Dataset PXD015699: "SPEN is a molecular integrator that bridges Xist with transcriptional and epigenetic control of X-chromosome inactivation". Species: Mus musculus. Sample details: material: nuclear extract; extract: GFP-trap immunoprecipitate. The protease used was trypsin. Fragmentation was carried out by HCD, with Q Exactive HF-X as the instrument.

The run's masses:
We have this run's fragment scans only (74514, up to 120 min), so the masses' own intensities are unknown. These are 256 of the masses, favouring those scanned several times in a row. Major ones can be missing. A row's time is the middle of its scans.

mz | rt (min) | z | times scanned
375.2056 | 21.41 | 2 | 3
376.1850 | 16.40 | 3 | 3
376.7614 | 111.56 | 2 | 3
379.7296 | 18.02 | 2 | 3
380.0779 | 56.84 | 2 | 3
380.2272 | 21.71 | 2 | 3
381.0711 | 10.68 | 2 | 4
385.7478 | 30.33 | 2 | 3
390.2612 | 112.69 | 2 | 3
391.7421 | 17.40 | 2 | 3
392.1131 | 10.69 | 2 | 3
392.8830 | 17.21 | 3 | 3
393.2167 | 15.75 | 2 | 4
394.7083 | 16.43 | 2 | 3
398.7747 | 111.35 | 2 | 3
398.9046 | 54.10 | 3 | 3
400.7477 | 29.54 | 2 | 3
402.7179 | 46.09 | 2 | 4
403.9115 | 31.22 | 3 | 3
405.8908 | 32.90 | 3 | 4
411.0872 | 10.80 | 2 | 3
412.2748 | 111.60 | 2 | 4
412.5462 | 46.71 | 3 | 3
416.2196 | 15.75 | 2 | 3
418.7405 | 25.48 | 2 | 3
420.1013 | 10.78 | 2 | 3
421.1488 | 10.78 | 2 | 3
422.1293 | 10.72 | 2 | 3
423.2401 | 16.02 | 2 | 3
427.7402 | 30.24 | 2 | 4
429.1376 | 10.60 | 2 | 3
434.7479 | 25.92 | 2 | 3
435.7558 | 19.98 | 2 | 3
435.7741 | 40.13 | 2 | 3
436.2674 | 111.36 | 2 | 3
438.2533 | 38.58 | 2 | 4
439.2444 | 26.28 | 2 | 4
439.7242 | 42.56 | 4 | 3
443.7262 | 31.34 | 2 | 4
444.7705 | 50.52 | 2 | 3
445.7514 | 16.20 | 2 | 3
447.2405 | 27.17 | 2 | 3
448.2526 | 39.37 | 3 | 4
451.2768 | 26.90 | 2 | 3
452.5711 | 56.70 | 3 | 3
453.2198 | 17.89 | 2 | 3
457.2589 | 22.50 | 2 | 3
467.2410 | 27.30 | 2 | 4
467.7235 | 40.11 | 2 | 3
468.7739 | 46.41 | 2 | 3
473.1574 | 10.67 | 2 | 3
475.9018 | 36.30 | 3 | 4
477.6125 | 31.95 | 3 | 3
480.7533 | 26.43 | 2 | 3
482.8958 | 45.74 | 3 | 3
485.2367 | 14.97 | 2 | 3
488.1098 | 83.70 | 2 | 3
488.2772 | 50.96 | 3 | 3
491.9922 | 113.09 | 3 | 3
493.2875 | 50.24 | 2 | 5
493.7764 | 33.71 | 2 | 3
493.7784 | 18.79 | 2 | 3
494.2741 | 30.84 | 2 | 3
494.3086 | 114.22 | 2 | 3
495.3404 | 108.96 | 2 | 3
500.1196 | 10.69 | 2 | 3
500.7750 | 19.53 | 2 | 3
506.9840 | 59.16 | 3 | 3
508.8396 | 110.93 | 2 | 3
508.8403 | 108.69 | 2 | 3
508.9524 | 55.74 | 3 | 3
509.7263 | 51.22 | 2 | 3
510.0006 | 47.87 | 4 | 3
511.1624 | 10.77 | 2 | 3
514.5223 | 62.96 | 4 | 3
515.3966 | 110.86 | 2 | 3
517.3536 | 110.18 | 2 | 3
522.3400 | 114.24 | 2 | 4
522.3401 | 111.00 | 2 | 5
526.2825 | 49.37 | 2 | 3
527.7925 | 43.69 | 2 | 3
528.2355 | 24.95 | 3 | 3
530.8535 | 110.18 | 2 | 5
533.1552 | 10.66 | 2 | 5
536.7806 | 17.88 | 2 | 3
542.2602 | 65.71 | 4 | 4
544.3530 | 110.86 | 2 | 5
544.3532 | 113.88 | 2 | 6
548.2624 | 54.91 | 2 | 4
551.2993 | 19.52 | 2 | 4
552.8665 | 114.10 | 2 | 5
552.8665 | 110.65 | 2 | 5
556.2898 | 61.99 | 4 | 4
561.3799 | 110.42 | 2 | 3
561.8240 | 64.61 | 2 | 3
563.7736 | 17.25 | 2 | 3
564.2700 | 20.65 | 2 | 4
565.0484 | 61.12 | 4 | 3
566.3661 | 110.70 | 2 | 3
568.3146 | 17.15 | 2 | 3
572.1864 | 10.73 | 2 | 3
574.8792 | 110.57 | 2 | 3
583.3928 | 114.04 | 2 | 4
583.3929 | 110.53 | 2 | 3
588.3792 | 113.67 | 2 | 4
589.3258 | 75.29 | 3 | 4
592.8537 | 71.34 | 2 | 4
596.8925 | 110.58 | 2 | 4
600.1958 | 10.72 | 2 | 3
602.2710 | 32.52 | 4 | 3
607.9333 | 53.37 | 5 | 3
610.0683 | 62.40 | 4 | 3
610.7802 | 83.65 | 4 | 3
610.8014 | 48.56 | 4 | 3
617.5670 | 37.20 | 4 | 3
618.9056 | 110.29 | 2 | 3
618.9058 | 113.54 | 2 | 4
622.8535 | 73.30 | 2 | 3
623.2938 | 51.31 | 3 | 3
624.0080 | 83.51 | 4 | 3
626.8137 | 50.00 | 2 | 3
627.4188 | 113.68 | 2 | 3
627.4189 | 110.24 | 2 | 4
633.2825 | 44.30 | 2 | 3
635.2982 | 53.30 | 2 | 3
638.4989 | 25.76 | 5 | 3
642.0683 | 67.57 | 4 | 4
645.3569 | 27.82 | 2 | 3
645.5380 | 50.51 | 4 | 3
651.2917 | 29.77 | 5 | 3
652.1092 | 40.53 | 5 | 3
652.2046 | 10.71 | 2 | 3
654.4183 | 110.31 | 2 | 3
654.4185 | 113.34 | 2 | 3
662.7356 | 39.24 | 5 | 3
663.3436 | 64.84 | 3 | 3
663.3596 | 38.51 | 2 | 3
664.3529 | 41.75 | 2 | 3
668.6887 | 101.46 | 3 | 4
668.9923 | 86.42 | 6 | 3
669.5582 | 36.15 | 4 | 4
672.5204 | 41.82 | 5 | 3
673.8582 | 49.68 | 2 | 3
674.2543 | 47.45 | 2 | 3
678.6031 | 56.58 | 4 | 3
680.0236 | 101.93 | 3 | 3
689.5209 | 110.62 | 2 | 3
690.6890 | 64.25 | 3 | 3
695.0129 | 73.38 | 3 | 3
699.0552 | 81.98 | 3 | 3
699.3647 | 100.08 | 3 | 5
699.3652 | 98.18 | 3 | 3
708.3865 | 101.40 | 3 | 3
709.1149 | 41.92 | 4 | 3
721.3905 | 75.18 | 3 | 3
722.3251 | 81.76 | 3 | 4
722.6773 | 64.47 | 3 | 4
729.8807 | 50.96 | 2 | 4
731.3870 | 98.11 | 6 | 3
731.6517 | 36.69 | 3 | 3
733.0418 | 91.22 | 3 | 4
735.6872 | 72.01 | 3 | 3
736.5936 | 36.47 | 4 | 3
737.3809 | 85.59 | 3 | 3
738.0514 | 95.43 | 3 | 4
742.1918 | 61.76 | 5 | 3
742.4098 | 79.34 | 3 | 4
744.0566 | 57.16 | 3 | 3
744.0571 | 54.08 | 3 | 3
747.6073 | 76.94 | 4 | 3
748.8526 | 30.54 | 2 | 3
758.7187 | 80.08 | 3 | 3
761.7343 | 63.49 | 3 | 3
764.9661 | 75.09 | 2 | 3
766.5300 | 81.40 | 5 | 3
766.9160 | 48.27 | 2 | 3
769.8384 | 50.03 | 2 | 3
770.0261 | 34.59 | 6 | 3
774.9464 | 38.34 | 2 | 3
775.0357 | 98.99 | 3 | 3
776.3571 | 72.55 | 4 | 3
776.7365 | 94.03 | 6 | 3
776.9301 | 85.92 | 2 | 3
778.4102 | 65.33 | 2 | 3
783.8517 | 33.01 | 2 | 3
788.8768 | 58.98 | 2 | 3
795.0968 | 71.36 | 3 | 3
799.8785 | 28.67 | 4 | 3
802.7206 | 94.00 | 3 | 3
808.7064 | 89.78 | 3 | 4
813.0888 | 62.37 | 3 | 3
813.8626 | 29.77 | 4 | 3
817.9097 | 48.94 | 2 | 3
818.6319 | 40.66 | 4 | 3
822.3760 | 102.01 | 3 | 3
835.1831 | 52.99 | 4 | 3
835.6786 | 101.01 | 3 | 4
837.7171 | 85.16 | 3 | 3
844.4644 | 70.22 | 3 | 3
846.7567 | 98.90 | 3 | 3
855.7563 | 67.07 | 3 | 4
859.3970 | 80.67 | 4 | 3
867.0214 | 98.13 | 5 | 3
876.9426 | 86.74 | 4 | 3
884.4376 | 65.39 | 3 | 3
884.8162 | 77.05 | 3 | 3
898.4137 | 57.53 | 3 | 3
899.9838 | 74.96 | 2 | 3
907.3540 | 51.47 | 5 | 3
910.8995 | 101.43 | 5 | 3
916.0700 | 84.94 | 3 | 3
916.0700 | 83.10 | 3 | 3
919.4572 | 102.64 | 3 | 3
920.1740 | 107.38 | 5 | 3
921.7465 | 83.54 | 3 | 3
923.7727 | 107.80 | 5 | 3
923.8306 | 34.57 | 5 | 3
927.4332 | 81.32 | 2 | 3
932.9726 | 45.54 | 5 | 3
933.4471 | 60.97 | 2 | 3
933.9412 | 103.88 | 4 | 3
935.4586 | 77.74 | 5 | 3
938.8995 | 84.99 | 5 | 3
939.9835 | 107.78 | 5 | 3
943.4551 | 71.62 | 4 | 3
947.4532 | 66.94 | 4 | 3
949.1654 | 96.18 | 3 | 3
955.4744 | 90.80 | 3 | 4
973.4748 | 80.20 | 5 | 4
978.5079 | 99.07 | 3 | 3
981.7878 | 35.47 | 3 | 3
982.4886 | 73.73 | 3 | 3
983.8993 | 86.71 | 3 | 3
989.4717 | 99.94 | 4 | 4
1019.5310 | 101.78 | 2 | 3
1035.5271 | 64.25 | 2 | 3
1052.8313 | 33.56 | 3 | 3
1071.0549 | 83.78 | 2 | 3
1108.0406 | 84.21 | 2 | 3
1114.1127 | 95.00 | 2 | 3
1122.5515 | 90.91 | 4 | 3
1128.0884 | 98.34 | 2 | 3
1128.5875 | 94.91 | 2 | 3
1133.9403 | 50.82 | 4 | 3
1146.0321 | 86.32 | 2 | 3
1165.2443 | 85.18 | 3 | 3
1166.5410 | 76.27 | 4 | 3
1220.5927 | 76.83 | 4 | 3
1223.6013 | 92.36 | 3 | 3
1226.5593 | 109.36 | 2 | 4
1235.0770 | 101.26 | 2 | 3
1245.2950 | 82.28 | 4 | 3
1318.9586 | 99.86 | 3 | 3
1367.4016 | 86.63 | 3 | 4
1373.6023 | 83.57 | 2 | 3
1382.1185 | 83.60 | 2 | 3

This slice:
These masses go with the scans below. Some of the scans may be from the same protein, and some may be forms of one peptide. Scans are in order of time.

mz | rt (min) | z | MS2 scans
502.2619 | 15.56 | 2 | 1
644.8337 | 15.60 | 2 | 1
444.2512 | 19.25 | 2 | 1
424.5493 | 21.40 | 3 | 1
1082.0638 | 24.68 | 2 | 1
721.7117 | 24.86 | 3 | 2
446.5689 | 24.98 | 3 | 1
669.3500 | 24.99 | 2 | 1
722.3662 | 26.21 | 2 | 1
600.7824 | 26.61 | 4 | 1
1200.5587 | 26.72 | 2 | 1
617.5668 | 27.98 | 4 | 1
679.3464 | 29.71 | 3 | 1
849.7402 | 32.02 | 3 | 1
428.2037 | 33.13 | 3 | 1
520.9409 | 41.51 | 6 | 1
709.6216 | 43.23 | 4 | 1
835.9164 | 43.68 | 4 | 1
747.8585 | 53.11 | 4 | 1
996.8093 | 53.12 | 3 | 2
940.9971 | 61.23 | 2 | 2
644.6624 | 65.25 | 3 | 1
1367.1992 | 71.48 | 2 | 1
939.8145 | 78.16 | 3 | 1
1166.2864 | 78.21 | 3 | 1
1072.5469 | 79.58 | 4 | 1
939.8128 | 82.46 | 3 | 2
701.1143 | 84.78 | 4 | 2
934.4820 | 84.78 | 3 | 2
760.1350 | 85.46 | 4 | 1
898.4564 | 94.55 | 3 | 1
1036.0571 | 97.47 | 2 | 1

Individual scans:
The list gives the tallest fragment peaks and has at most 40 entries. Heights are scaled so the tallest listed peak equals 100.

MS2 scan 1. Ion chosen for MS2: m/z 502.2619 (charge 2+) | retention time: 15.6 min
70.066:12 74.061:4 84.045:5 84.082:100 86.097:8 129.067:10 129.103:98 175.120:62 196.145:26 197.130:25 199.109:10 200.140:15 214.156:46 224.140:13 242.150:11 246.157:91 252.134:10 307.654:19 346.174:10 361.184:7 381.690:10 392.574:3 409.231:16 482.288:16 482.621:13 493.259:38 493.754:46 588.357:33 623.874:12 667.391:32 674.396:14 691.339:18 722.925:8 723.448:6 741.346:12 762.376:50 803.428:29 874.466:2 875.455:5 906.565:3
Identified fragments:
175.120: y1
246.157: y2
361.184: y3
691.339: y6
346.174: y6(2+)
762.376: y7
381.690: y7(2+)
875.455: y8
242.150: b2
224.140: b2-H2O
741.346: b7-NH3
214.156: a2
493.259: precursor-H2O(2+)
493.754: precursor-NH3(2+)
84.045: imm Q-NH3
84.082: imm K-NH3
86.097: imm L/I
Best match: QIASDKDAR
Confidence: high, 99%
Protein: Nuclear receptor corepressor 1 (Ncor1, Q60974)

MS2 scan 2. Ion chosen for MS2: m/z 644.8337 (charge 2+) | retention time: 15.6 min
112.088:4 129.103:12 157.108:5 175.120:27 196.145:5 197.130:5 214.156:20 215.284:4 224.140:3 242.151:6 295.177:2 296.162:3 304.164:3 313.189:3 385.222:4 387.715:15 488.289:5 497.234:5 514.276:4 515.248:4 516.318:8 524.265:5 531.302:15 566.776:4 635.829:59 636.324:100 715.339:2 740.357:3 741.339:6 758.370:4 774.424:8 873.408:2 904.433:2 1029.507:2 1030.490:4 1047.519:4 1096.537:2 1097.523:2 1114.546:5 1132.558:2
Against scan 1, this peptide measures about 285.14 Da heavier. Shared peaks include that scan's b2 and y1. Shifted by that mass, divided by the ion's charge: scan 1's y2 to 531.302 (y4 here), y7 to 1047.519 (y9 here), y7(2+) to 524.265 (y9(2+) here).
Identified fragments:
175.120: y1
304.164: y2
531.302: y4
774.424: y6
387.715: y6(2+)
1047.519: y9
524.265: y9(2+)
242.151: b2
313.189: b3
515.248: b5
758.370: b7
1114.546: b10
157.108: y1-H2O
514.276: y4-NH3
1029.507: y9-H2O
1030.490: y9-NH3
224.140: b2-H2O
295.177: b3-H2O
296.162: b3-NH3
497.234: b5-H2O
740.357: b7-H2O
741.339: b7-NH3
1096.537: b10-H2O
1097.523: b10-NH3
214.156: a2
635.829: precursor-H2O(2+)
636.324: precursor-NH3(2+)
112.088: imm R-NH3
Best match: QIASDKDARER
Confidence: high, 99%
Protein: Nuclear receptor corepressor 1 (Ncor1, Q60974)

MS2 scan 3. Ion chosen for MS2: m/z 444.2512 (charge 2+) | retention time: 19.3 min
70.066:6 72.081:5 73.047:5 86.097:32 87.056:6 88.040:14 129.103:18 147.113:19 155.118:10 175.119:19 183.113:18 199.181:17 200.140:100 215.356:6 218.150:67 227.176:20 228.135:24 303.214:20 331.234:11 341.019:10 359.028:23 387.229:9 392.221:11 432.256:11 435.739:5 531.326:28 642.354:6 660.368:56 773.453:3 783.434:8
Identified fragments:
175.119: y1
303.214: y2
432.256: y3
531.326: y4
660.368: y5
773.453: y6
387.229: y6(2+)
228.135: b2
642.354: y5-H2O
87.056: a1
200.140: a2
435.739: precursor-NH3(2+)
72.081: imm V
86.097: imm L/I
Best match: NLEVEKR
Confidence: high, 99%
Protein: Nuclear receptor corepressor 1 (Ncor1, Q60974)

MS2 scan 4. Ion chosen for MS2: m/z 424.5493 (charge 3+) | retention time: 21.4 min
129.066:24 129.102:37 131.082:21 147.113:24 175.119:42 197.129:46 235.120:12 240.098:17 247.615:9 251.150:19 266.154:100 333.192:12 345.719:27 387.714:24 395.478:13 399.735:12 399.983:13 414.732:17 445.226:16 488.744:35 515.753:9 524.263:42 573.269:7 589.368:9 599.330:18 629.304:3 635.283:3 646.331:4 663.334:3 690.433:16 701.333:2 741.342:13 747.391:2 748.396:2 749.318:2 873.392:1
Against scan 2, the neutral mass is about 17.03 Da lighter. Shared peaks include scan 2's y1, y6(2+) and y9(2+). Moved by the same mass: that scan's b7 to 741.342.
Identified fragments:
175.119: y1
266.154: y4(2+)
646.331: y5
387.714: y6(2+)
445.226: y7(2+)
488.744: y8(2+)
524.263: y9(2+)
741.342: b7
629.304: y5-NH3
515.753: y9-NH3(2+)
197.129: a2
Best match: (pyro)-QIASDKDARER
Confidence: high, 99%
Protein: Nuclear receptor corepressor 1 (Ncor1, Q60974)

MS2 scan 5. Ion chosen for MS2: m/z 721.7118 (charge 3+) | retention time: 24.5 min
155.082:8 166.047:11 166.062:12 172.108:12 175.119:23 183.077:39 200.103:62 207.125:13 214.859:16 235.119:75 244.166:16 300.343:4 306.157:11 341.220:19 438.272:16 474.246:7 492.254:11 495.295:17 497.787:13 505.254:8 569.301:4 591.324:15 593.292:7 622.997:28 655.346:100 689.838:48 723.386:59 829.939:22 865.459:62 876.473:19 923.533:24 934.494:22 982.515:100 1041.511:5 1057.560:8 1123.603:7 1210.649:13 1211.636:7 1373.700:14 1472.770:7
Identified fragments:
244.166: y2
341.220: y3
438.272: y4
495.295: y5
923.533: y9
497.787: y10(2+)
1123.603: y11
1210.649: y12
1373.700: y13
1472.770: y14
829.939: y16(2+)
865.459: y17(2+)
622.997: y18(3+)
982.515: y19(2+)
655.346: y19(3+)
200.103: b2
505.254: b5
183.077: b2-NH3
172.108: a2
155.082: internal GP
207.125: internal PH-CO
235.119: internal PH
306.157: internal PHA
492.254: internal PHASV
591.324: internal PHASVV
Best match: AQPHASVVYSEAGKDKGPPPK
Confidence: high, 99%
Protein: Nuclear receptor corepressor 1 (Ncor1, Q60974)

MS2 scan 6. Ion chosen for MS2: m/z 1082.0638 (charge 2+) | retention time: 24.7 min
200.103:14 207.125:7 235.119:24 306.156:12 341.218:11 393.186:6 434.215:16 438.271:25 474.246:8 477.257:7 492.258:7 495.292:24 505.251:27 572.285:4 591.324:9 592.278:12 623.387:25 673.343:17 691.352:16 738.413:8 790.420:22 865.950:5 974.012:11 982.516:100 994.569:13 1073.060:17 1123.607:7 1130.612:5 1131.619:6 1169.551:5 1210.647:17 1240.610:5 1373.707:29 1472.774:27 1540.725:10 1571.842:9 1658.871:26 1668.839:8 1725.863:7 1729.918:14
The same neutral mass as scan 5, in a different charge state and at about the same time. Shared peaks include scan 5's y3, y4, y5, y11, y12, y13, y14 and y19(2+).
Identified fragments:
341.218: y3
438.271: y4
495.292: y5
623.387: y6
738.413: y7
994.569: y10
1123.607: y11
1210.647: y12
1373.707: y13
1472.774: y14
1571.842: y15
1658.871: y16
1729.918: y17
982.516: y19(2+)
200.103: b2
434.215: b4
505.251: b5
592.278: b6
691.352: b7
790.420: b8
1169.551: b11
1540.725: b15
1668.839: b16
1725.863: b17
673.343: b7-H2O
477.257: a5
1073.060: precursor-H2O(2+)
207.125: internal PH-CO
235.119: internal PH
306.156: internal PHA
393.186: internal PHAS
492.258: internal PHASV
591.324: internal PHASVV
Best match: AQPHASVVYSEAGKDKGPPPK
Confidence: high, 99%
Protein: Nuclear receptor corepressor 1 (Ncor1, Q60974)

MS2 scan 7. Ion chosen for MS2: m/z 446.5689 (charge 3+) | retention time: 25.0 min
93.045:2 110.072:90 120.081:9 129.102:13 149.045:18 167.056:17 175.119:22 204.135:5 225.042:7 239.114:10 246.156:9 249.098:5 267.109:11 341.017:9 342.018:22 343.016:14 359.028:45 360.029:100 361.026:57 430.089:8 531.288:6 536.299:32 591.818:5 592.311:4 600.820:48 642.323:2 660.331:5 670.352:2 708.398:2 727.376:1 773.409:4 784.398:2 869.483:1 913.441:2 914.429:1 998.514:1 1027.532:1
Identified fragments:
175.119: y1
531.288: y4
660.331: y5
773.409: y6
536.299: y9(2+)
600.820: y10(2+)
267.109: b2
642.323: y5-H2O
591.818: y10-H2O(2+)
592.311: y10-NH3(2+)
249.098: b2-H2O
239.114: a2
110.072: imm H
Best match: HEAARLEENLR
Confidence: high, 99%
Protein: Nuclear receptor corepressor 1 (Ncor1, Q60974)

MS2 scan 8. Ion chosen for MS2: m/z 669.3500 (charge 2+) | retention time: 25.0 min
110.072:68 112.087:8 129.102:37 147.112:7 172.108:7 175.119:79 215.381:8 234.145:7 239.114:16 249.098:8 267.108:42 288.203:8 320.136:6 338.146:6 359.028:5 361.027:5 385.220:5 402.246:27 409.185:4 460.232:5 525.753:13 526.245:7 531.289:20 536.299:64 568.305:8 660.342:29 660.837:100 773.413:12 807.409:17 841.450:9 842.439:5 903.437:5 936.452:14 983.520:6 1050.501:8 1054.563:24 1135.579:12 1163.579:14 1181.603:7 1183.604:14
The same neutral mass as scan 7, in a different charge state and at about the same time. Shared peaks include that scan's b2, y1, y4, y6 and y9(2+).
Identified fragments:
175.119: y1
288.203: y2
402.246: y3
531.289: y4
773.413: y6
536.299: y9(2+)
267.108: b2
338.146: b3
409.185: b4
807.409: b7
936.452: b8
1050.501: b9
525.753: b9(2+)
1163.579: b10
385.220: y3-NH3
983.520: y8-NH3
1054.563: y9-NH3
1183.604: y10-NH3
249.098: b2-H2O
320.136: b3-H2O
239.114: a2
1135.579: a10
660.837: precursor-NH3(2+)
110.072: imm H
112.087: imm R-NH3
Best match: HEAARLEENLR
Confidence: high, 99%
Protein: Nuclear receptor corepressor 1 (Ncor1, Q60974)

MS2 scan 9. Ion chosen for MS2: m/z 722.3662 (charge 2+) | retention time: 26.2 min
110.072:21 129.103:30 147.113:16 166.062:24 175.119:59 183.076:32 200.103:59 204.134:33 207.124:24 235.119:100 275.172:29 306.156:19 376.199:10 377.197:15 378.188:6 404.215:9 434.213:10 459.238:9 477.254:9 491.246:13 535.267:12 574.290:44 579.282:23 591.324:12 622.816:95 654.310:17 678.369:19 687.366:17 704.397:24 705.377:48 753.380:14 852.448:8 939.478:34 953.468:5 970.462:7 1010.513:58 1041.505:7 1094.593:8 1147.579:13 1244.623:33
Against scan 6, this peptide measures about 719.40 Da lighter. Shared peaks include that scan's b2 and b4. Shifted by that mass: that scan's y10 to 275.172 (y3 here), y11 to 404.215 (y4 here), y12 to 491.246 (y5 here), y13 to 654.310 (y6 here), y14 to 753.380 (y7 here).
Identified fragments:
147.113: y1
204.134: y2
275.172: y3
404.215: y4
491.246: y5
654.310: y6
753.380: y7
377.197: y7(2+)
852.448: y8
939.478: y9
1010.513: y10
1147.579: y11
574.290: y11(2+)
1244.623: y12
622.816: y12(2+)
200.103: b2
434.213: b4
129.103: y1-H2O
183.076: b2-NH3
207.124: internal PH-CO
235.119: internal PH
306.156: internal PHA
591.324: internal PHASVV
110.072: imm H
Best match: AQPHASVVYSEAGK
Confidence: high, 99%
Protein: Nuclear receptor corepressor 1 (Ncor1, Q60974)

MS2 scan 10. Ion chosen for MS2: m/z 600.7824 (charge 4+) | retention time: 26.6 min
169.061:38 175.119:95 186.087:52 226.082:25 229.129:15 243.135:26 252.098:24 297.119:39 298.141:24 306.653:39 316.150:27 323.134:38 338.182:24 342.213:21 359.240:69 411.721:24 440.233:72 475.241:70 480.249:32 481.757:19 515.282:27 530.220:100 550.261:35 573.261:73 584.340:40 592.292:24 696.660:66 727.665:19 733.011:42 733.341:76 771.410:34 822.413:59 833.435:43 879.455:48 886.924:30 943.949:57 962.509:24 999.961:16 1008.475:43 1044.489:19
Identified fragments:
175.119: y1
338.182: y2
475.241: y3
306.653: y4(2+)
411.721: y6(2+)
879.455: y7
440.233: y7(2+)
822.413: y13(2+)
886.924: y14(2+)
943.949: y15(2+)
1008.475: y16(2+)
186.087: b2
298.141: y4-NH3(2+)
999.961: y16-NH3(2+)
169.061: b2-NH3
297.119: b3-NH3
Best match: ANQAENESTRQYEGPLHHYR
Confidence: high, 99%
Protein: Nuclear receptor corepressor 1 (Ncor1, Q60974)

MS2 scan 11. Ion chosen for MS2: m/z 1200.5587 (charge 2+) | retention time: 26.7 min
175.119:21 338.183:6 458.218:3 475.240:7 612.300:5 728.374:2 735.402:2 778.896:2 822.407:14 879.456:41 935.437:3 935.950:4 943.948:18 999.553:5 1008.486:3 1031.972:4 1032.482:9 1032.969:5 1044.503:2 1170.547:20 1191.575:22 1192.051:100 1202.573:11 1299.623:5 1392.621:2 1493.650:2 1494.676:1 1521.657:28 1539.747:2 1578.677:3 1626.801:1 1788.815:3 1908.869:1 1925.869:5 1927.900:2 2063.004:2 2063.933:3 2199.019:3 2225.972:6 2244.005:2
The same neutral mass as scan 10, at another charge and at about the same time. Recurring here: scan 10's y1, y2, y3, y7, y13(2+) and y15(2+).
Identified fragments:
175.119: y1
338.183: y2
475.240: y3
612.300: y4
879.456: y7
1299.623: y10
728.374: y11(2+)
778.896: y12(2+)
822.407: y13(2+)
943.948: y15(2+)
1392.621: b12
1521.657: b13
1578.677: b14
1788.815: b16
1925.869: b17
1031.972: b18(2+)
2225.972: b19
458.218: y3-NH3
1539.747: y12-NH3
935.437: y15-NH3(2+)
1192.051: precursor-NH3(2+)
1032.482: b18(2+) 13C
Best match: ANQAENESTRQYEGPLHHYR
Confidence: high, 99%
Protein: Nuclear receptor corepressor 1 (Ncor1, Q60974)

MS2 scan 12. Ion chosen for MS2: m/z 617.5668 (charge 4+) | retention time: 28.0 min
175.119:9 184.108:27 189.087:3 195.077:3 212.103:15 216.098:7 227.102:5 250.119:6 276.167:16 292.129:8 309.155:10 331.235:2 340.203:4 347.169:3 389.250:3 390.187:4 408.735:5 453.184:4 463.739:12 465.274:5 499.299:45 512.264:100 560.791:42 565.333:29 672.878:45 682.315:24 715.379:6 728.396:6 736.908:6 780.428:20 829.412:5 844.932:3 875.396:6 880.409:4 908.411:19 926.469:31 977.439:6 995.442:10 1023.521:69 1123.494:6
Identified fragments:
175.119: y1
340.203: y6(2+)
408.735: y7(2+)
465.274: y8(2+)
565.333: y10(2+)
672.878: y12(2+)
736.908: y13(2+)
780.428: y14(2+)
189.087: b2
682.315: b6
390.187: b7(2+)
908.411: b8
995.442: b9
1123.494: b10
728.396: y13-NH3(2+)
977.439: b9-H2O
Best match: TSSRYSPESQSQTVLHPRPGPR
Confidence: high, 99%
Protein: Nuclear receptor corepressor 1 (Ncor1, Q60974)

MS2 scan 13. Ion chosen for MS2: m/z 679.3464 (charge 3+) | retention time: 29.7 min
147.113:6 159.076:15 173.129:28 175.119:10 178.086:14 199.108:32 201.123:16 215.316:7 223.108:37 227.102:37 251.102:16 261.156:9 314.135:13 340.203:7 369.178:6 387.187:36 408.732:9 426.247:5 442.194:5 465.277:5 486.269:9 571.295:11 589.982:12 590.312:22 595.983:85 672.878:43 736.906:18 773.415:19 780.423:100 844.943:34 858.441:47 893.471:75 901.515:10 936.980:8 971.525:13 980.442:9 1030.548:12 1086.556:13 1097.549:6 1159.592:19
Compared with scan 12, the neutral mass is about 431.22 Da lighter. Shared peaks include scan 12's y1, y6(2+), y7(2+), y8(2+), y12(2+), y13(2+) and y14(2+). Shifted by that mass: that scan's b6 to 251.102 (b2 here).
Identified fragments:
175.119: y1
426.247: y4
340.203: y6(2+)
408.732: y7(2+)
465.277: y8(2+)
672.878: y12(2+)
736.906: y13(2+)
780.423: y14(2+)
844.943: y15(2+)
893.471: y16(2+)
595.983: y16(3+)
936.980: y17(2+)
251.102: b2
223.108: a2
173.129: internal TV-CO
199.108: internal PE-CO
201.123: internal TV
227.102: internal PE
314.135: internal SPE
442.194: internal PESQ
Best match: YSPESQSQTVLHPRPGPR
Confidence: high, 99%
Protein: Nuclear receptor corepressor 1 (Ncor1, Q60974)

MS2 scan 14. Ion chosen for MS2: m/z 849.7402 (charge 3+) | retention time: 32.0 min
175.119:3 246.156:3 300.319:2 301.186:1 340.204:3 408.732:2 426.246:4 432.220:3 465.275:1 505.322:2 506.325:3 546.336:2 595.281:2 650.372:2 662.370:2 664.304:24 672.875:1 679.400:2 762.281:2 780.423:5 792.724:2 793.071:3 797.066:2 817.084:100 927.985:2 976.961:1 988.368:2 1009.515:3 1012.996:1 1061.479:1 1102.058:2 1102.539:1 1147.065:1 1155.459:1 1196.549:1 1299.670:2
Compared with scan 12, this peptide measures about 79.96 Da heavier. Shared peaks include scan 12's y1, y6(2+), y7(2+), y8(2+), y12(2+) and y14(2+). Shifted by that mass: scan 12's b6 to 762.281, b8 to 988.368.
Identified fragments:
175.119: y1
426.246: y4
679.400: y6
340.204: y6(2+)
408.732: y7(2+)
465.275: y8(2+)
672.875: y12(2+)
780.423: y14(2+)
976.961: y17(2+)
432.220: b4
595.281: b5
762.281: b6
988.368: b8
1061.479: b18(2+)
662.370: y6-NH3
927.985: y17-H3PO4(2+)
1009.515: y18-H3PO4(2+)
664.304: b6-H3PO4
817.084: precursor-H3PO4(3+)
Best match: TSSRYS(ph)PESQSQTVLHPRPGPR
Confidence: fairly high, 90%
Protein: Nuclear receptor corepressor 1 (Ncor1, Q60974)

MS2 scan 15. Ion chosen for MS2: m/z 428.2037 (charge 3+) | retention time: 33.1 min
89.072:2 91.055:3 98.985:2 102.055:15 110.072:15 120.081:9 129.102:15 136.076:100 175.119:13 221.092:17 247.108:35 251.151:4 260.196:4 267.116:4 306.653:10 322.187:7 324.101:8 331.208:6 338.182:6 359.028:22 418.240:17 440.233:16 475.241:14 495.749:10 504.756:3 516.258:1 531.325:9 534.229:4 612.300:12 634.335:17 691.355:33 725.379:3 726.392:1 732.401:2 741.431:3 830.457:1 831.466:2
Against scan 10, the neutral mass is about 1117.51 Da lighter. Shared peaks include scan 10's y1, y2, y3, y4(2+) and y7(2+).
Identified fragments:
175.119: y1
338.182: y2
475.241: y3
612.300: y4
306.653: y4(2+)
725.379: y5
440.233: y7(2+)
504.756: y8(2+)
495.749: y8-H2O(2+)
247.108: a2
251.151: internal LH
102.055: imm E
110.072: imm H
136.076: imm Y
Best match: (pyro)-QYEGPLHHYR
Confidence: high, 99%
Protein: Nuclear receptor corepressor 1 (Ncor1, Q60974)
Probably mixed in: YGCLSGVR (2+, m/z 427.71): b2 221.092, b3 324.101, y3 331.208, y4 418.240, y5 531.325, y6 634.335, y7 691.355

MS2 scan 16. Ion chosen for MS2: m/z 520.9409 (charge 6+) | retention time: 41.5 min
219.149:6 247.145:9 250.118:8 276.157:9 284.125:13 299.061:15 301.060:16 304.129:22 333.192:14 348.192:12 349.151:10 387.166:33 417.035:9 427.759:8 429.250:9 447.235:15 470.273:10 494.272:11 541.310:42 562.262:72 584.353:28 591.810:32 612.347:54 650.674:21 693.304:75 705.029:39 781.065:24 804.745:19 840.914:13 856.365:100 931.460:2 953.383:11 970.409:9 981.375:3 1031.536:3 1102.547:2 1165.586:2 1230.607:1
Identified fragments:
494.272: y4
591.810: y11(2+)
840.914: y16(2+)
650.674: y18(3+)
705.029: y19(3+)
781.065: y21(3+)
804.745: y22(3+)
470.273: b4
541.310: b5
612.347: b6
1165.586: y11-NH3
584.353: a6
284.125: internal PAD
Best match: ERIAAAPADLYLRPGSEQPGRPGSHGYVR
Confidence: fairly high, 90%
Protein: Nuclear receptor corepressor 1 (Ncor1, Q60974)
Probably mixed in: ANYMDNWK (2+, m/z 521.23): y2 333.192, b3 349.151, y3 447.235, y4 562.262, y5 693.304, y6 856.365, y7 970.409

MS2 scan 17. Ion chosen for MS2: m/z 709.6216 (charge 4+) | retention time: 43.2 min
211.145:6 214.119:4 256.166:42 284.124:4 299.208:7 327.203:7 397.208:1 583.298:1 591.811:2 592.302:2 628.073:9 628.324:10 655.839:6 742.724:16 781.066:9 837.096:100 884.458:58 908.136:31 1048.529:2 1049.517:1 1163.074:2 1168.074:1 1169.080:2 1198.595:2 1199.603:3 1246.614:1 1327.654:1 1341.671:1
Relative to scan 16, the neutral mass is about 285.14 Da lighter. Shared peaks include that scan's y11(2+) and y21(3+). Moved by the same mass: scan 16's b5 to 256.166 (b3 here), b6 to 327.203 (b4 here).
Identified fragments:
591.811: y11(2+)
655.839: y12(2+)
742.724: y20(3+)
781.066: y21(3+)
837.096: y23(3+)
884.458: y25(3+)
908.136: y26(3+)
256.166: b3
327.203: b4
583.298: y11-NH3(2+)
1048.529: y19-NH3(2+)
1246.614: y23-NH3(2+)
299.208: a4
214.119: internal AAA
284.124: internal PAD
397.208: internal PADL
Best match: IAAAPADLYLRPGSEQPGRPGSHGYVR
Confidence: fairly high, 90%
Protein: Nuclear receptor corepressor 1 (Ncor1, Q60974)

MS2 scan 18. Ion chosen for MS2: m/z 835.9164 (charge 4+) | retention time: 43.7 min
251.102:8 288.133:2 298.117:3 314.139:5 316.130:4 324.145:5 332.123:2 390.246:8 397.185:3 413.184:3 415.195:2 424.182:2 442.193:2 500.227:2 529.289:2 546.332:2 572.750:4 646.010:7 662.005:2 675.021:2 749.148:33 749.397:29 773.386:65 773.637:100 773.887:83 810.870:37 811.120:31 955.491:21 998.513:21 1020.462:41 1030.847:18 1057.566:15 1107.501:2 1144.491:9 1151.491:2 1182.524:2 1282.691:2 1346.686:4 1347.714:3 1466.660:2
Identified fragments:
390.246: y3
1057.566: y9
529.289: y9(2+)
662.005: y17(3+)
955.491: y25(3+)
998.513: y26(3+)
1030.847: y27(3+)
251.102: b2
1107.501: b10
Best match: YSPESQSQTVLHPRPGPRVS(ph)PENLVDKSR
Confidence: medium, 70%
Competing matches: something unlisted - very low, 30%
Protein: Nuclear receptor corepressor 1 (Ncor1, Q60974), if the peptide is right

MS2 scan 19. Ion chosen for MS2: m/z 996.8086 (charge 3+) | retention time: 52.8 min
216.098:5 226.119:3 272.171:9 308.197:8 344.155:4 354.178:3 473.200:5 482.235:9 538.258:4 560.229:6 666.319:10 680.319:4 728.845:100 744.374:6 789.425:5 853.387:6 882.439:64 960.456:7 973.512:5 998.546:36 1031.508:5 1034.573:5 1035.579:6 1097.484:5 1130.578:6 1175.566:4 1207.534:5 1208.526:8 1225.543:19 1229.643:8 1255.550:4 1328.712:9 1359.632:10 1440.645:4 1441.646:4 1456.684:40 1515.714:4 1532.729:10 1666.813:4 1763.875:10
Identified fragments:
272.171: y2
744.374: y7
960.456: y9
1359.632: y13
680.319: y13(2+)
1456.684: y14
728.845: y14(2+)
1666.813: y16
1763.875: y17
882.439: y17(2+)
216.098: b2
344.155: b3
473.200: b4
560.229: b5
1097.484: b10
1225.543: b11
1532.729: b14
1207.534: b11-H2O
1208.526: b11-NH3
1515.714: b14-NH3
226.119: internal PQ
308.197: internal PPL
354.178: internal PQQ
482.235: internal PQQQ
538.258: internal PSPQQ
666.319: internal PSPQQQ
Best match: SQQESPSPQQQPPLPPSSQSEGMGQVPR
Confidence: fairly high, 90%
Protein: Nuclear receptor corepressor 1 (Ncor1, Q60974)

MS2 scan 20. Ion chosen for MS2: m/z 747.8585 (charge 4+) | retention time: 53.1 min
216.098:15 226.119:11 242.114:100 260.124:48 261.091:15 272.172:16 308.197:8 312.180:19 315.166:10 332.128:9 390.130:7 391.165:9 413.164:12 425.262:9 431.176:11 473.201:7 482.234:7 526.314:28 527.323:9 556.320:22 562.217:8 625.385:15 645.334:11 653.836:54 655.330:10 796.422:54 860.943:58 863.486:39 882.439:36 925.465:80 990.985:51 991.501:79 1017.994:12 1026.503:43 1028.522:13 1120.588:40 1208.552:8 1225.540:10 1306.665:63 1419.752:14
Same neutral mass as scan 19, at another charge and at about the same time. Shared peaks include that scan's b2, b4, b11, y2 and y17(2+).
Identified fragments:
272.172: y2
556.320: y5
882.439: y17(2+)
216.098: b2
473.201: b4
1225.540: b11
Best match: SQQESPSPQQQPPLPPSSQSEGMGQVPR
Confidence: low, 60%
Competing matches: something unlisted - low, 40%
Protein: Nuclear receptor corepressor 1 (Ncor1, Q60974), if the peptide is right
Probably mixed in: STAMEETAIWEQHTVTLHR (3+, m/z 747.36): b3 260.124, y2 312.180, b4 391.165, y3 425.262, y4 526.314, y7 863.486, y9 1120.588, y10 1306.665, y11 1419.752

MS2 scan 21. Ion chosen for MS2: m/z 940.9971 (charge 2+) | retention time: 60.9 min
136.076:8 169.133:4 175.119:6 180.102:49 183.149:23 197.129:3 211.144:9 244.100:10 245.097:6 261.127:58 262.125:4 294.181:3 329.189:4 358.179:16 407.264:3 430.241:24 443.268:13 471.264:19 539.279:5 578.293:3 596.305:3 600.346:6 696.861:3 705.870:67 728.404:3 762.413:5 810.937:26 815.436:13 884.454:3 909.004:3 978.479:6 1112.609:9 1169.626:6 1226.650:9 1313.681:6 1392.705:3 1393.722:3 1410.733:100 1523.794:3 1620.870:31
Identified fragments:
175.119: y1
430.241: y4
600.346: y6
728.404: y7
815.436: y8
1112.609: y11
1169.626: y12
1226.650: y13
1313.681: y14
1410.733: y15
705.870: y15(2+)
762.413: y16(2+)
1620.870: y17
810.937: y17(2+)
884.454: y18(2+)
261.127: b2
358.179: b3
471.264: b4
696.861: y15-H2O(2+)
197.129: b2-CH4SO
294.181: b3-CH4SO
407.264: b4-CH4SO
443.268: a4
909.004: precursor-CH4SO(2+)
183.149: internal PL-CO
211.144: internal PL
245.097: internal M(ox)P
Best match: IM(ox)PLPSGGPSISQGLPASR
Confidence: high, 99%
Protein: Nuclear receptor corepressor 1 (Ncor1, Q60974)

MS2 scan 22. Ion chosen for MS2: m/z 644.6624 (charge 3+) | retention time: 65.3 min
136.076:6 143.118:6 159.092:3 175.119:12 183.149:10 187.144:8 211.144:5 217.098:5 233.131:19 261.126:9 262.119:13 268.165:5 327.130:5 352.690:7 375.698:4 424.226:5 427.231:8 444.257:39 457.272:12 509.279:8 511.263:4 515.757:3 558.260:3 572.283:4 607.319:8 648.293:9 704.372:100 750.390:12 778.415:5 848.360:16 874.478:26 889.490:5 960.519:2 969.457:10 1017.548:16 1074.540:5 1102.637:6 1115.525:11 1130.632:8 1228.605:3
Identified fragments:
175.119: y1
444.257: y4
607.319: y5
704.372: y6
352.690: y6(2+)
874.478: y8
848.360: b7
1115.525: b10
558.260: b10(2+)
1228.605: b11
427.231: y4-NH3
750.390: b7-H3PO4
375.698: b7-H3PO4(2+)
424.226: b8-H3PO4(2+)
960.519: b9-H3PO4
1017.548: b10-H3PO4
509.279: b10-H3PO4(2+)
1130.632: b11-H3PO4
143.118: a2
183.149: internal PL-CO
211.144: internal PL
268.165: internal PLG
511.263: internal PREQ
136.076: imm Y
Best match: GLS(ph)PREQPLGLPYPATR
Confidence: fairly high, 85%
Competing matches: something unlisted - very low, 15%
Protein: Nuclear receptor corepressor 1 (Ncor1, Q60974)

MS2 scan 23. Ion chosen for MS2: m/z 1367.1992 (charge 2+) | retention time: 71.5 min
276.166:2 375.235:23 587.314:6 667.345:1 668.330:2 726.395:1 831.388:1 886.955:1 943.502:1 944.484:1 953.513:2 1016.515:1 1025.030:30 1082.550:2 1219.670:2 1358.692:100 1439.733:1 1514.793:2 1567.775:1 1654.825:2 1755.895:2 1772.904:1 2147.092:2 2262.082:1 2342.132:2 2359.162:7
Identified fragments:
276.166: y2
375.235: y3
587.314: y5
1772.904: y15
886.955: y15(2+)
943.502: y16(2+)
1025.030: y17(2+)
1082.550: y18(2+)
2147.092: b18
2359.162: b20
726.395: y6-NH3
953.513: y8-NH3
1439.733: y12-NH3
1654.825: y14-NH3
1016.515: y17-NH3(2+)
667.345: b6-H2O
668.330: b6-NH3
831.388: b7-NH3
2342.132: b20-NH3
1358.692: precursor-NH3(2+)
Best match: QTILNDYITSQQMQVNLRPDVTR
Confidence: fairly high, 90%
Protein: Nuclear receptor corepressor 1 (Ncor1, Q60974)

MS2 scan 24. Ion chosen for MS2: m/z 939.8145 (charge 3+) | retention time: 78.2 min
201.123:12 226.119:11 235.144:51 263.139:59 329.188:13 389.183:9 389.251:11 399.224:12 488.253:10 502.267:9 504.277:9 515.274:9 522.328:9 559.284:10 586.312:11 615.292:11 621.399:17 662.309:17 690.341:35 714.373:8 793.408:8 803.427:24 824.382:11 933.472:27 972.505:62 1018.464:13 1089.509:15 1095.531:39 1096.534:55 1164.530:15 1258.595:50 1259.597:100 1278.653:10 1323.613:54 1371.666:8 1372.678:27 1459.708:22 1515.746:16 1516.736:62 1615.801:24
Identified fragments:
615.292: y5
1018.464: y10
1089.509: y11
1323.613: y13
662.309: y13(2+)
972.505: y19(2+)
399.224: b4
522.328: internal PPTIL
621.399: internal PPTILV
Best match: GIIDLTNM(ox)PPTILVPHAGGTSTPPMDR
Confidence: low, 60%
Competing matches: something unlisted - low, 40%
Protein: Nuclear receptor corepressor 1 (Ncor1, Q60974), if the peptide is right

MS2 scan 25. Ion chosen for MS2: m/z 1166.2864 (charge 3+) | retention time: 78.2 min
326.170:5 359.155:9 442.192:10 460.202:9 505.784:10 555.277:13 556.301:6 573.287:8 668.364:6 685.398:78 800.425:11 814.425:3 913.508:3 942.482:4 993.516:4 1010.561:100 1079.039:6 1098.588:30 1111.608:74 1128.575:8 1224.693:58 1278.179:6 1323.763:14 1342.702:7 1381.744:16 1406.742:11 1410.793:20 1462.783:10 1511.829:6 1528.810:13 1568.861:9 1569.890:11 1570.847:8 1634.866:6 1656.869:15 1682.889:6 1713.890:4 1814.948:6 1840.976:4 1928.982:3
Identified fragments:
685.398: y6
800.425: y7
913.508: y8
1010.561: y9
505.784: y9(2+)
1111.608: y10
1224.693: y11
1323.763: y12
1410.793: y13
1511.829: y14
1568.861: y15
1840.976: y18
1278.179: y24(2+)
1462.783: y27(2+)
359.155: b3
460.202: b4
573.287: b5
814.425: b7
942.482: b8
1098.588: b9
1381.744: b12
1528.810: b13
1656.869: b14
1713.890: b15
1814.948: b16
1928.982: b17
442.192: b4-H2O
555.277: b5-H2O
668.364: b6-H2O
1079.039: b20-NH3(2+)
1128.575: b21-NH3(2+)
326.170: internal PLD
Best match: TQETILQQRPSVFQGTNGTSVITPLDPTAQLR
Confidence: high, 99%
Protein: Nuclear receptor corepressor 1 (Ncor1, Q60974)

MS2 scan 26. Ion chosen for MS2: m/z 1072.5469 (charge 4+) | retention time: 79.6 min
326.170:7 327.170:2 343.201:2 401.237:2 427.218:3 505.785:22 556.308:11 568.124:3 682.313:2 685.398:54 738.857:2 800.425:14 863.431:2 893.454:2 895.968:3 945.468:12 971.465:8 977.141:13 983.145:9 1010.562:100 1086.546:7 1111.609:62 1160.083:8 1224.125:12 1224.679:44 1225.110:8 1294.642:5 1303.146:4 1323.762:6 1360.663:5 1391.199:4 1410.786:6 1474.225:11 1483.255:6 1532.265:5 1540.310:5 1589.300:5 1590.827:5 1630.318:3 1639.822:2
Identified fragments:
685.398: y6
343.201: y6(2+)
800.425: y7
1010.562: y9
505.785: y9(2+)
1111.609: y10
556.308: y10(2+)
1224.679: y11
1323.762: y12
1410.786: y13
682.313: b12(2+)
738.857: b13(2+)
1086.546: b19(2+)
1160.083: b20(2+)
1224.125: b21(2+)
1303.146: b23(2+)
1532.265: b28(2+)
895.968: b16-H3PO4(2+)
1294.642: b23-NH3(2+)
1483.255: b28-H3PO4(2+)
1630.318: b30-H2O(2+)
326.170: internal PLD
401.237: internal TSVI
427.218: internal TPLD
Best match: SPS(ph)PSVRTQETILQQRPSVFQGTNGTSVITPLDPTAQLR
Confidence: very low, 35%
Competing matches: S(ph)PSPSVRTQETILQQRPSVFQGTNGTSVITPLDPTAQLR - very low, 30%; SPSPS(ph)VRTQETILQQRPSVFQGTNGTSVITPLDPTAQLR - very low, 10%; something unlisted - very low, 25%
The doubt is over which residue is modified.
Protein: Nuclear receptor corepressor 1 (Ncor1, Q60974), if the peptide is right

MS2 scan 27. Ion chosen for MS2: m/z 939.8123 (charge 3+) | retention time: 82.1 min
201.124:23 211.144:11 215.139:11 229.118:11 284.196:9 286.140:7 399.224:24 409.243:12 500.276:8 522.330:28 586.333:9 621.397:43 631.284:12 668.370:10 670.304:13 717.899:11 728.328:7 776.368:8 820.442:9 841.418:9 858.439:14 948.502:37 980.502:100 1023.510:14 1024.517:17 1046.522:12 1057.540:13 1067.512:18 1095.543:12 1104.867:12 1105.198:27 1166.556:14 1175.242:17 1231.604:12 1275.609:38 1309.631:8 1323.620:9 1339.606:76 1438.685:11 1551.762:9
Identified fragments:
631.284: y5
1339.606: y13
670.304: y13(2+)
1438.685: y14
1551.762: y15
980.502: y19(2+)
284.196: b3
399.224: b4
858.439: b8
1275.609: y13-CH4SO
948.502: y19-CH4SO(2+)
841.418: b8-NH3
286.140: internal STP
409.243: internal PPTI
522.330: internal PPTIL
621.397: internal PPTILV
Best match: GIIDLTNMPPTILVPHAGGTSTPPM(ox)DR
Confidence: fairly high, 90%
Protein: Nuclear receptor corepressor 1 (Ncor1, Q60974)

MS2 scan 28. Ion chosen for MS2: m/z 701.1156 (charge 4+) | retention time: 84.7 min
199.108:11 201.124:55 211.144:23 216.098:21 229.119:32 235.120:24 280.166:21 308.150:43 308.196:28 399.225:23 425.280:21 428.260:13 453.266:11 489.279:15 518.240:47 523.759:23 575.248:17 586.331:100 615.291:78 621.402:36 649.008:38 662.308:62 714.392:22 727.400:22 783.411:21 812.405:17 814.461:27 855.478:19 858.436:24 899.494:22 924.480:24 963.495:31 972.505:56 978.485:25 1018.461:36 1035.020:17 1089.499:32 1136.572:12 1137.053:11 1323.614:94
Against scan 27, the neutral mass is about 15.98 Da lighter. Recurring here: that scan's b4 and b8. Shifted by that mass, divided by the ion's charge: scan 27's y5 to 615.291, y13 to 1323.614, y13(2+) to 662.308, y19(2+) to 972.505.
Identified fragments:
518.240: y4
615.291: y5
308.150: y5(2+)
1018.461: y10
1089.499: y11
1323.614: y13
662.308: y13(2+)
972.505: y19(2+)
399.225: b4
727.400: b7
858.436: b8
963.495: y19-H2O(2+)
1137.053: y22-NH3(2+)
1136.572: b11-NH3
199.108: internal PT
201.124: internal ID-CO
216.098: internal TN
229.119: internal ID
235.120: internal PH
621.402: internal PPTILV
Best match: GIIDLTNMPPTILVPHAGGTSTPPMDR
Confidence: fairly high, 90%
Protein: Nuclear receptor corepressor 1 (Ncor1, Q60974)

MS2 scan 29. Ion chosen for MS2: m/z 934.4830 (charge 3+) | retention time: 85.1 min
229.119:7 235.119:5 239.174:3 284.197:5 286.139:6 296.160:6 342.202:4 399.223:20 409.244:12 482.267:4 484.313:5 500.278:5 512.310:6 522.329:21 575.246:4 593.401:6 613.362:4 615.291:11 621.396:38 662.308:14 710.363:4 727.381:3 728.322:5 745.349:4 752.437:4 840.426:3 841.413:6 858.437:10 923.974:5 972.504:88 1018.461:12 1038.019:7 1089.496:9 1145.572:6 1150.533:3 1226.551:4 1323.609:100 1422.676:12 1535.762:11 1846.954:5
Same neutral mass as scan 28, at another charge and at about the same time. The peaks in common include scan 28's b4, b8, y5, y10, y11, y13, y13(2+) and y19(2+).
Identified fragments:
615.291: y5
1018.461: y10
1089.496: y11
1226.551: y12
1323.609: y13
662.308: y13(2+)
1422.676: y14
1535.762: y15
1846.954: y18
923.974: y18(2+)
972.504: y19(2+)
1038.019: y20(2+)
1145.572: y22(2+)
284.197: b3
399.223: b4
512.310: b5
858.437: b8
840.426: b8-H2O
841.413: b8-NH3
484.313: a5
229.119: internal ID
235.119: internal PH
286.139: internal STP
296.160: internal PPT
342.202: internal IID
409.244: internal PPTI
522.329: internal PPTIL
621.396: internal PPTILV
Best match: GIIDLTNMPPTILVPHAGGTSTPPMDR
Confidence: high, 99%
Protein: Nuclear receptor corepressor 1 (Ncor1, Q60974)

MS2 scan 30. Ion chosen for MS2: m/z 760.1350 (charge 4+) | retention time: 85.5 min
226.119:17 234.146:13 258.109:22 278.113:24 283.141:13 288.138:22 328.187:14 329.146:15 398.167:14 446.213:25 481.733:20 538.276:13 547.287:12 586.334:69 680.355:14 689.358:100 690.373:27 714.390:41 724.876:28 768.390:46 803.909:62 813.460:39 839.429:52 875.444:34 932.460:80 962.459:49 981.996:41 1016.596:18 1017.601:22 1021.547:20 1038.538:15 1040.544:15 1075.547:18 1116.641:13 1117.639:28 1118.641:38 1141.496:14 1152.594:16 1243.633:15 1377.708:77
Identified fragments:
234.146: y2
1021.547: y9
1152.594: y10
1377.708: y12
689.358: y12(2+)
724.876: y13(2+)
768.390: y14(2+)
803.909: y15(2+)
839.429: y16(2+)
932.460: y18(2+)
981.996: y19(2+)
1038.538: y20(2+)
278.113: b2
962.459: b10
1075.547: b11
680.355: y12-H2O(2+)
226.119: internal PQ
258.109: internal AAD
328.187: internal LVD
329.146: internal AADA
Best match: YNTAADALAALVDAAASAPQMDVSKTKESK
Confidence: fairly high, 90%
Protein: Nuclear receptor corepressor 1 (Ncor1, Q60974)

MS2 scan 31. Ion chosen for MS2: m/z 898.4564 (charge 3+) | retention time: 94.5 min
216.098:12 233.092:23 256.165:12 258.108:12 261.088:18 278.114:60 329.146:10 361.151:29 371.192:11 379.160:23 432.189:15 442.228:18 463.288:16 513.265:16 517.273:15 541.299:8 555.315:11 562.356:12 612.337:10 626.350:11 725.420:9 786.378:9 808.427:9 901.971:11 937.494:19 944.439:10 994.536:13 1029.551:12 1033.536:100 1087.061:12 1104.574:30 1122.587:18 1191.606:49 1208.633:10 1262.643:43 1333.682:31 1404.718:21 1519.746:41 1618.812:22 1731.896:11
Against scan 30, this peptide measures about 344.16 Da lighter. The peaks in common include that scan's b2. Shifted by that mass, divided by the ion's charge: scan 30's y10 to 808.427 (y7 here), y12 to 1033.536 (y9 here), y12(2+) to 517.273 (y9(2+) here).
Identified fragments:
463.288: y4
562.356: y5
808.427: y7
1033.536: y9
517.273: y9(2+)
1104.574: y10
1191.606: y11
1262.643: y12
1333.682: y13
1404.718: y14
1519.746: y15
1618.812: y16
1731.896: y17
901.971: y18(2+)
937.494: y19(2+)
1029.551: y21(2+)
1087.061: y22(2+)
1122.587: y23(2+)
1208.633: y25(2+)
278.114: b2
379.160: b3
261.088: b2-NH3
361.151: b3-H2O
432.189: b4-H2O
216.098: internal NT
256.165: internal ALA
258.108: internal AAD
329.146: internal AADA
371.192: internal ADAL
Best match: YNTAADALAALVDAAASAPQMDVSKTK
Confidence: high, 99%
Protein: Nuclear receptor corepressor 1 (Ncor1, Q60974)

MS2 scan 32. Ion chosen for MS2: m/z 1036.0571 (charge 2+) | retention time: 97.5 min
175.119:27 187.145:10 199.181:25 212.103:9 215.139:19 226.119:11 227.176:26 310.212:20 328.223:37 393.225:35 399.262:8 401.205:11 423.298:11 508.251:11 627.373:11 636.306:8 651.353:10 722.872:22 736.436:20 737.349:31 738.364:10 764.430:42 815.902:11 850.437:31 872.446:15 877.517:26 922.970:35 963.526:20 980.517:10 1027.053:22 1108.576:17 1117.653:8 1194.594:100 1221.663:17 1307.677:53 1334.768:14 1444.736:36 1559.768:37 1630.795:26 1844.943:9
Identified fragments:
175.119: y1
393.225: y3
508.251: y4
636.306: y5
737.349: y6
850.437: y7
963.526: y8
1194.594: y10
1307.677: y11
1444.736: y12
722.872: y12(2+)
1559.768: y13
1630.795: y14
815.902: y14(2+)
872.446: y15(2+)
1844.943: y16
922.970: y16(2+)
227.176: b2
328.223: b3
627.373: b6
764.430: b7
877.517: b8
980.517: b9
1108.576: b10
1221.663: b11
1334.768: b12
310.212: b3-H2O
423.298: b4-H2O
199.181: a2
736.436: a7
1027.053: precursor-H2O(2+)
187.145: internal IT-CO
215.139: internal IT
399.262: internal ITLA
401.205: internal TLAD
Best match: LITLADHICQIITQDFAR
Confidence: high, 99%
Protein: Nuclear receptor corepressor 1 (Ncor1, Q60974)

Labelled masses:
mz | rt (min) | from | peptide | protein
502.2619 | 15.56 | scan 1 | QIASDKDAR | Ncor1
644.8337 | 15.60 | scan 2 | QIASDKDARER | Ncor1
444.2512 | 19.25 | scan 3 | NLEVEKR | Ncor1
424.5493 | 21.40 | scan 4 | (pyro)-QIASDKDARER | Ncor1
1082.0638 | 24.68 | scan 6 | AQPHASVVYSEAGKDKGPPPK | Ncor1
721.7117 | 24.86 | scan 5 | AQPHASVVYSEAGKDKGPPPK | Ncor1
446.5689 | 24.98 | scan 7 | HEAARLEENLR | Ncor1
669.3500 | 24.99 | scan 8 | HEAARLEENLR | Ncor1
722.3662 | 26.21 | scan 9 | AQPHASVVYSEAGK | Ncor1
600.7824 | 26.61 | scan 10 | ANQAENESTRQYEGPLHHYR | Ncor1
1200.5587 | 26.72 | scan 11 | ANQAENESTRQYEGPLHHYR | Ncor1
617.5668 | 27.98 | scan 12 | TSSRYSPESQSQTVLHPRPGPR | Ncor1
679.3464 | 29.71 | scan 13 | YSPESQSQTVLHPRPGPR | Ncor1
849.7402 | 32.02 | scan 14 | TSSRYS(ph)PESQSQTVLHPRPGPR | Ncor1
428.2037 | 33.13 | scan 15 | (pyro)-QYEGPLHHYR | Ncor1
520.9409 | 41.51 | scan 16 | ERIAAAPADLYLRPGSEQPGRPGSHGYVR | Ncor1
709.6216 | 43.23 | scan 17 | IAAAPADLYLRPGSEQPGRPGSHGYVR | Ncor1
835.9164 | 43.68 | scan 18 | YSPESQSQTVLHPRPGPRVS(ph)PENLVDKSR (uncertain) | Ncor1, if the peptide is right
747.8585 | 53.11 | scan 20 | SQQESPSPQQQPPLPPSSQSEGMGQVPR (uncertain) | Ncor1, if the peptide is right
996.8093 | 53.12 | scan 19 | SQQESPSPQQQPPLPPSSQSEGMGQVPR | Ncor1
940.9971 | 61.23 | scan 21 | IM(ox)PLPSGGPSISQGLPASR | Ncor1
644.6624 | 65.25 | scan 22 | GLS(ph)PREQPLGLPYPATR | Ncor1
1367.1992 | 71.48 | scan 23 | QTILNDYITSQQMQVNLRPDVTR | Ncor1
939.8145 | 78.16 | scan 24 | GIIDLTNM(ox)PPTILVPHAGGTSTPPMDR (uncertain) | Ncor1, if the peptide is right
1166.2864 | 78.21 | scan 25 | TQETILQQRPSVFQGTNGTSVITPLDPTAQLR | Ncor1
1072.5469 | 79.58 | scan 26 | SPS(ph)PSVRTQETILQQRPSVFQGTNGTSVITPLDPTAQLR (only a guess) | Ncor1, if the peptide is right
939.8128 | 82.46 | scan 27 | GIIDLTNMPPTILVPHAGGTSTPPM(ox)DR | Ncor1
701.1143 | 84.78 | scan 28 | GIIDLTNMPPTILVPHAGGTSTPPMDR | Ncor1
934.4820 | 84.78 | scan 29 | GIIDLTNMPPTILVPHAGGTSTPPMDR | Ncor1
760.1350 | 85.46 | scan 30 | YNTAADALAALVDAAASAPQMDVSKTKESK | Ncor1
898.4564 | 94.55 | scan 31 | YNTAADALAALVDAAASAPQMDVSKTK | Ncor1
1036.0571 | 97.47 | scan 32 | LITLADHICQIITQDFAR | Ncor1

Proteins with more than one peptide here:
- Scans 1, 2, 3, 4, 5, 6, 7, 8, 9, 10, 11, 12, 13, 14, 15, 16, 17, 19, 21, 22, 23, 25, 27, 28, 29, 30, 31 and 32: 21 peptides of Nuclear receptor corepressor 1 (Ncor1, Q60974). These scans cover residues 1617-1683, 1743-1771, 1779-1870, 1886-1892, 1908-1928, 1956-1966, 2015-2062, 2066-2083 and 2111-2132 of its 2453 residues. Scans 18, 20, 24 and 26 may belong here too.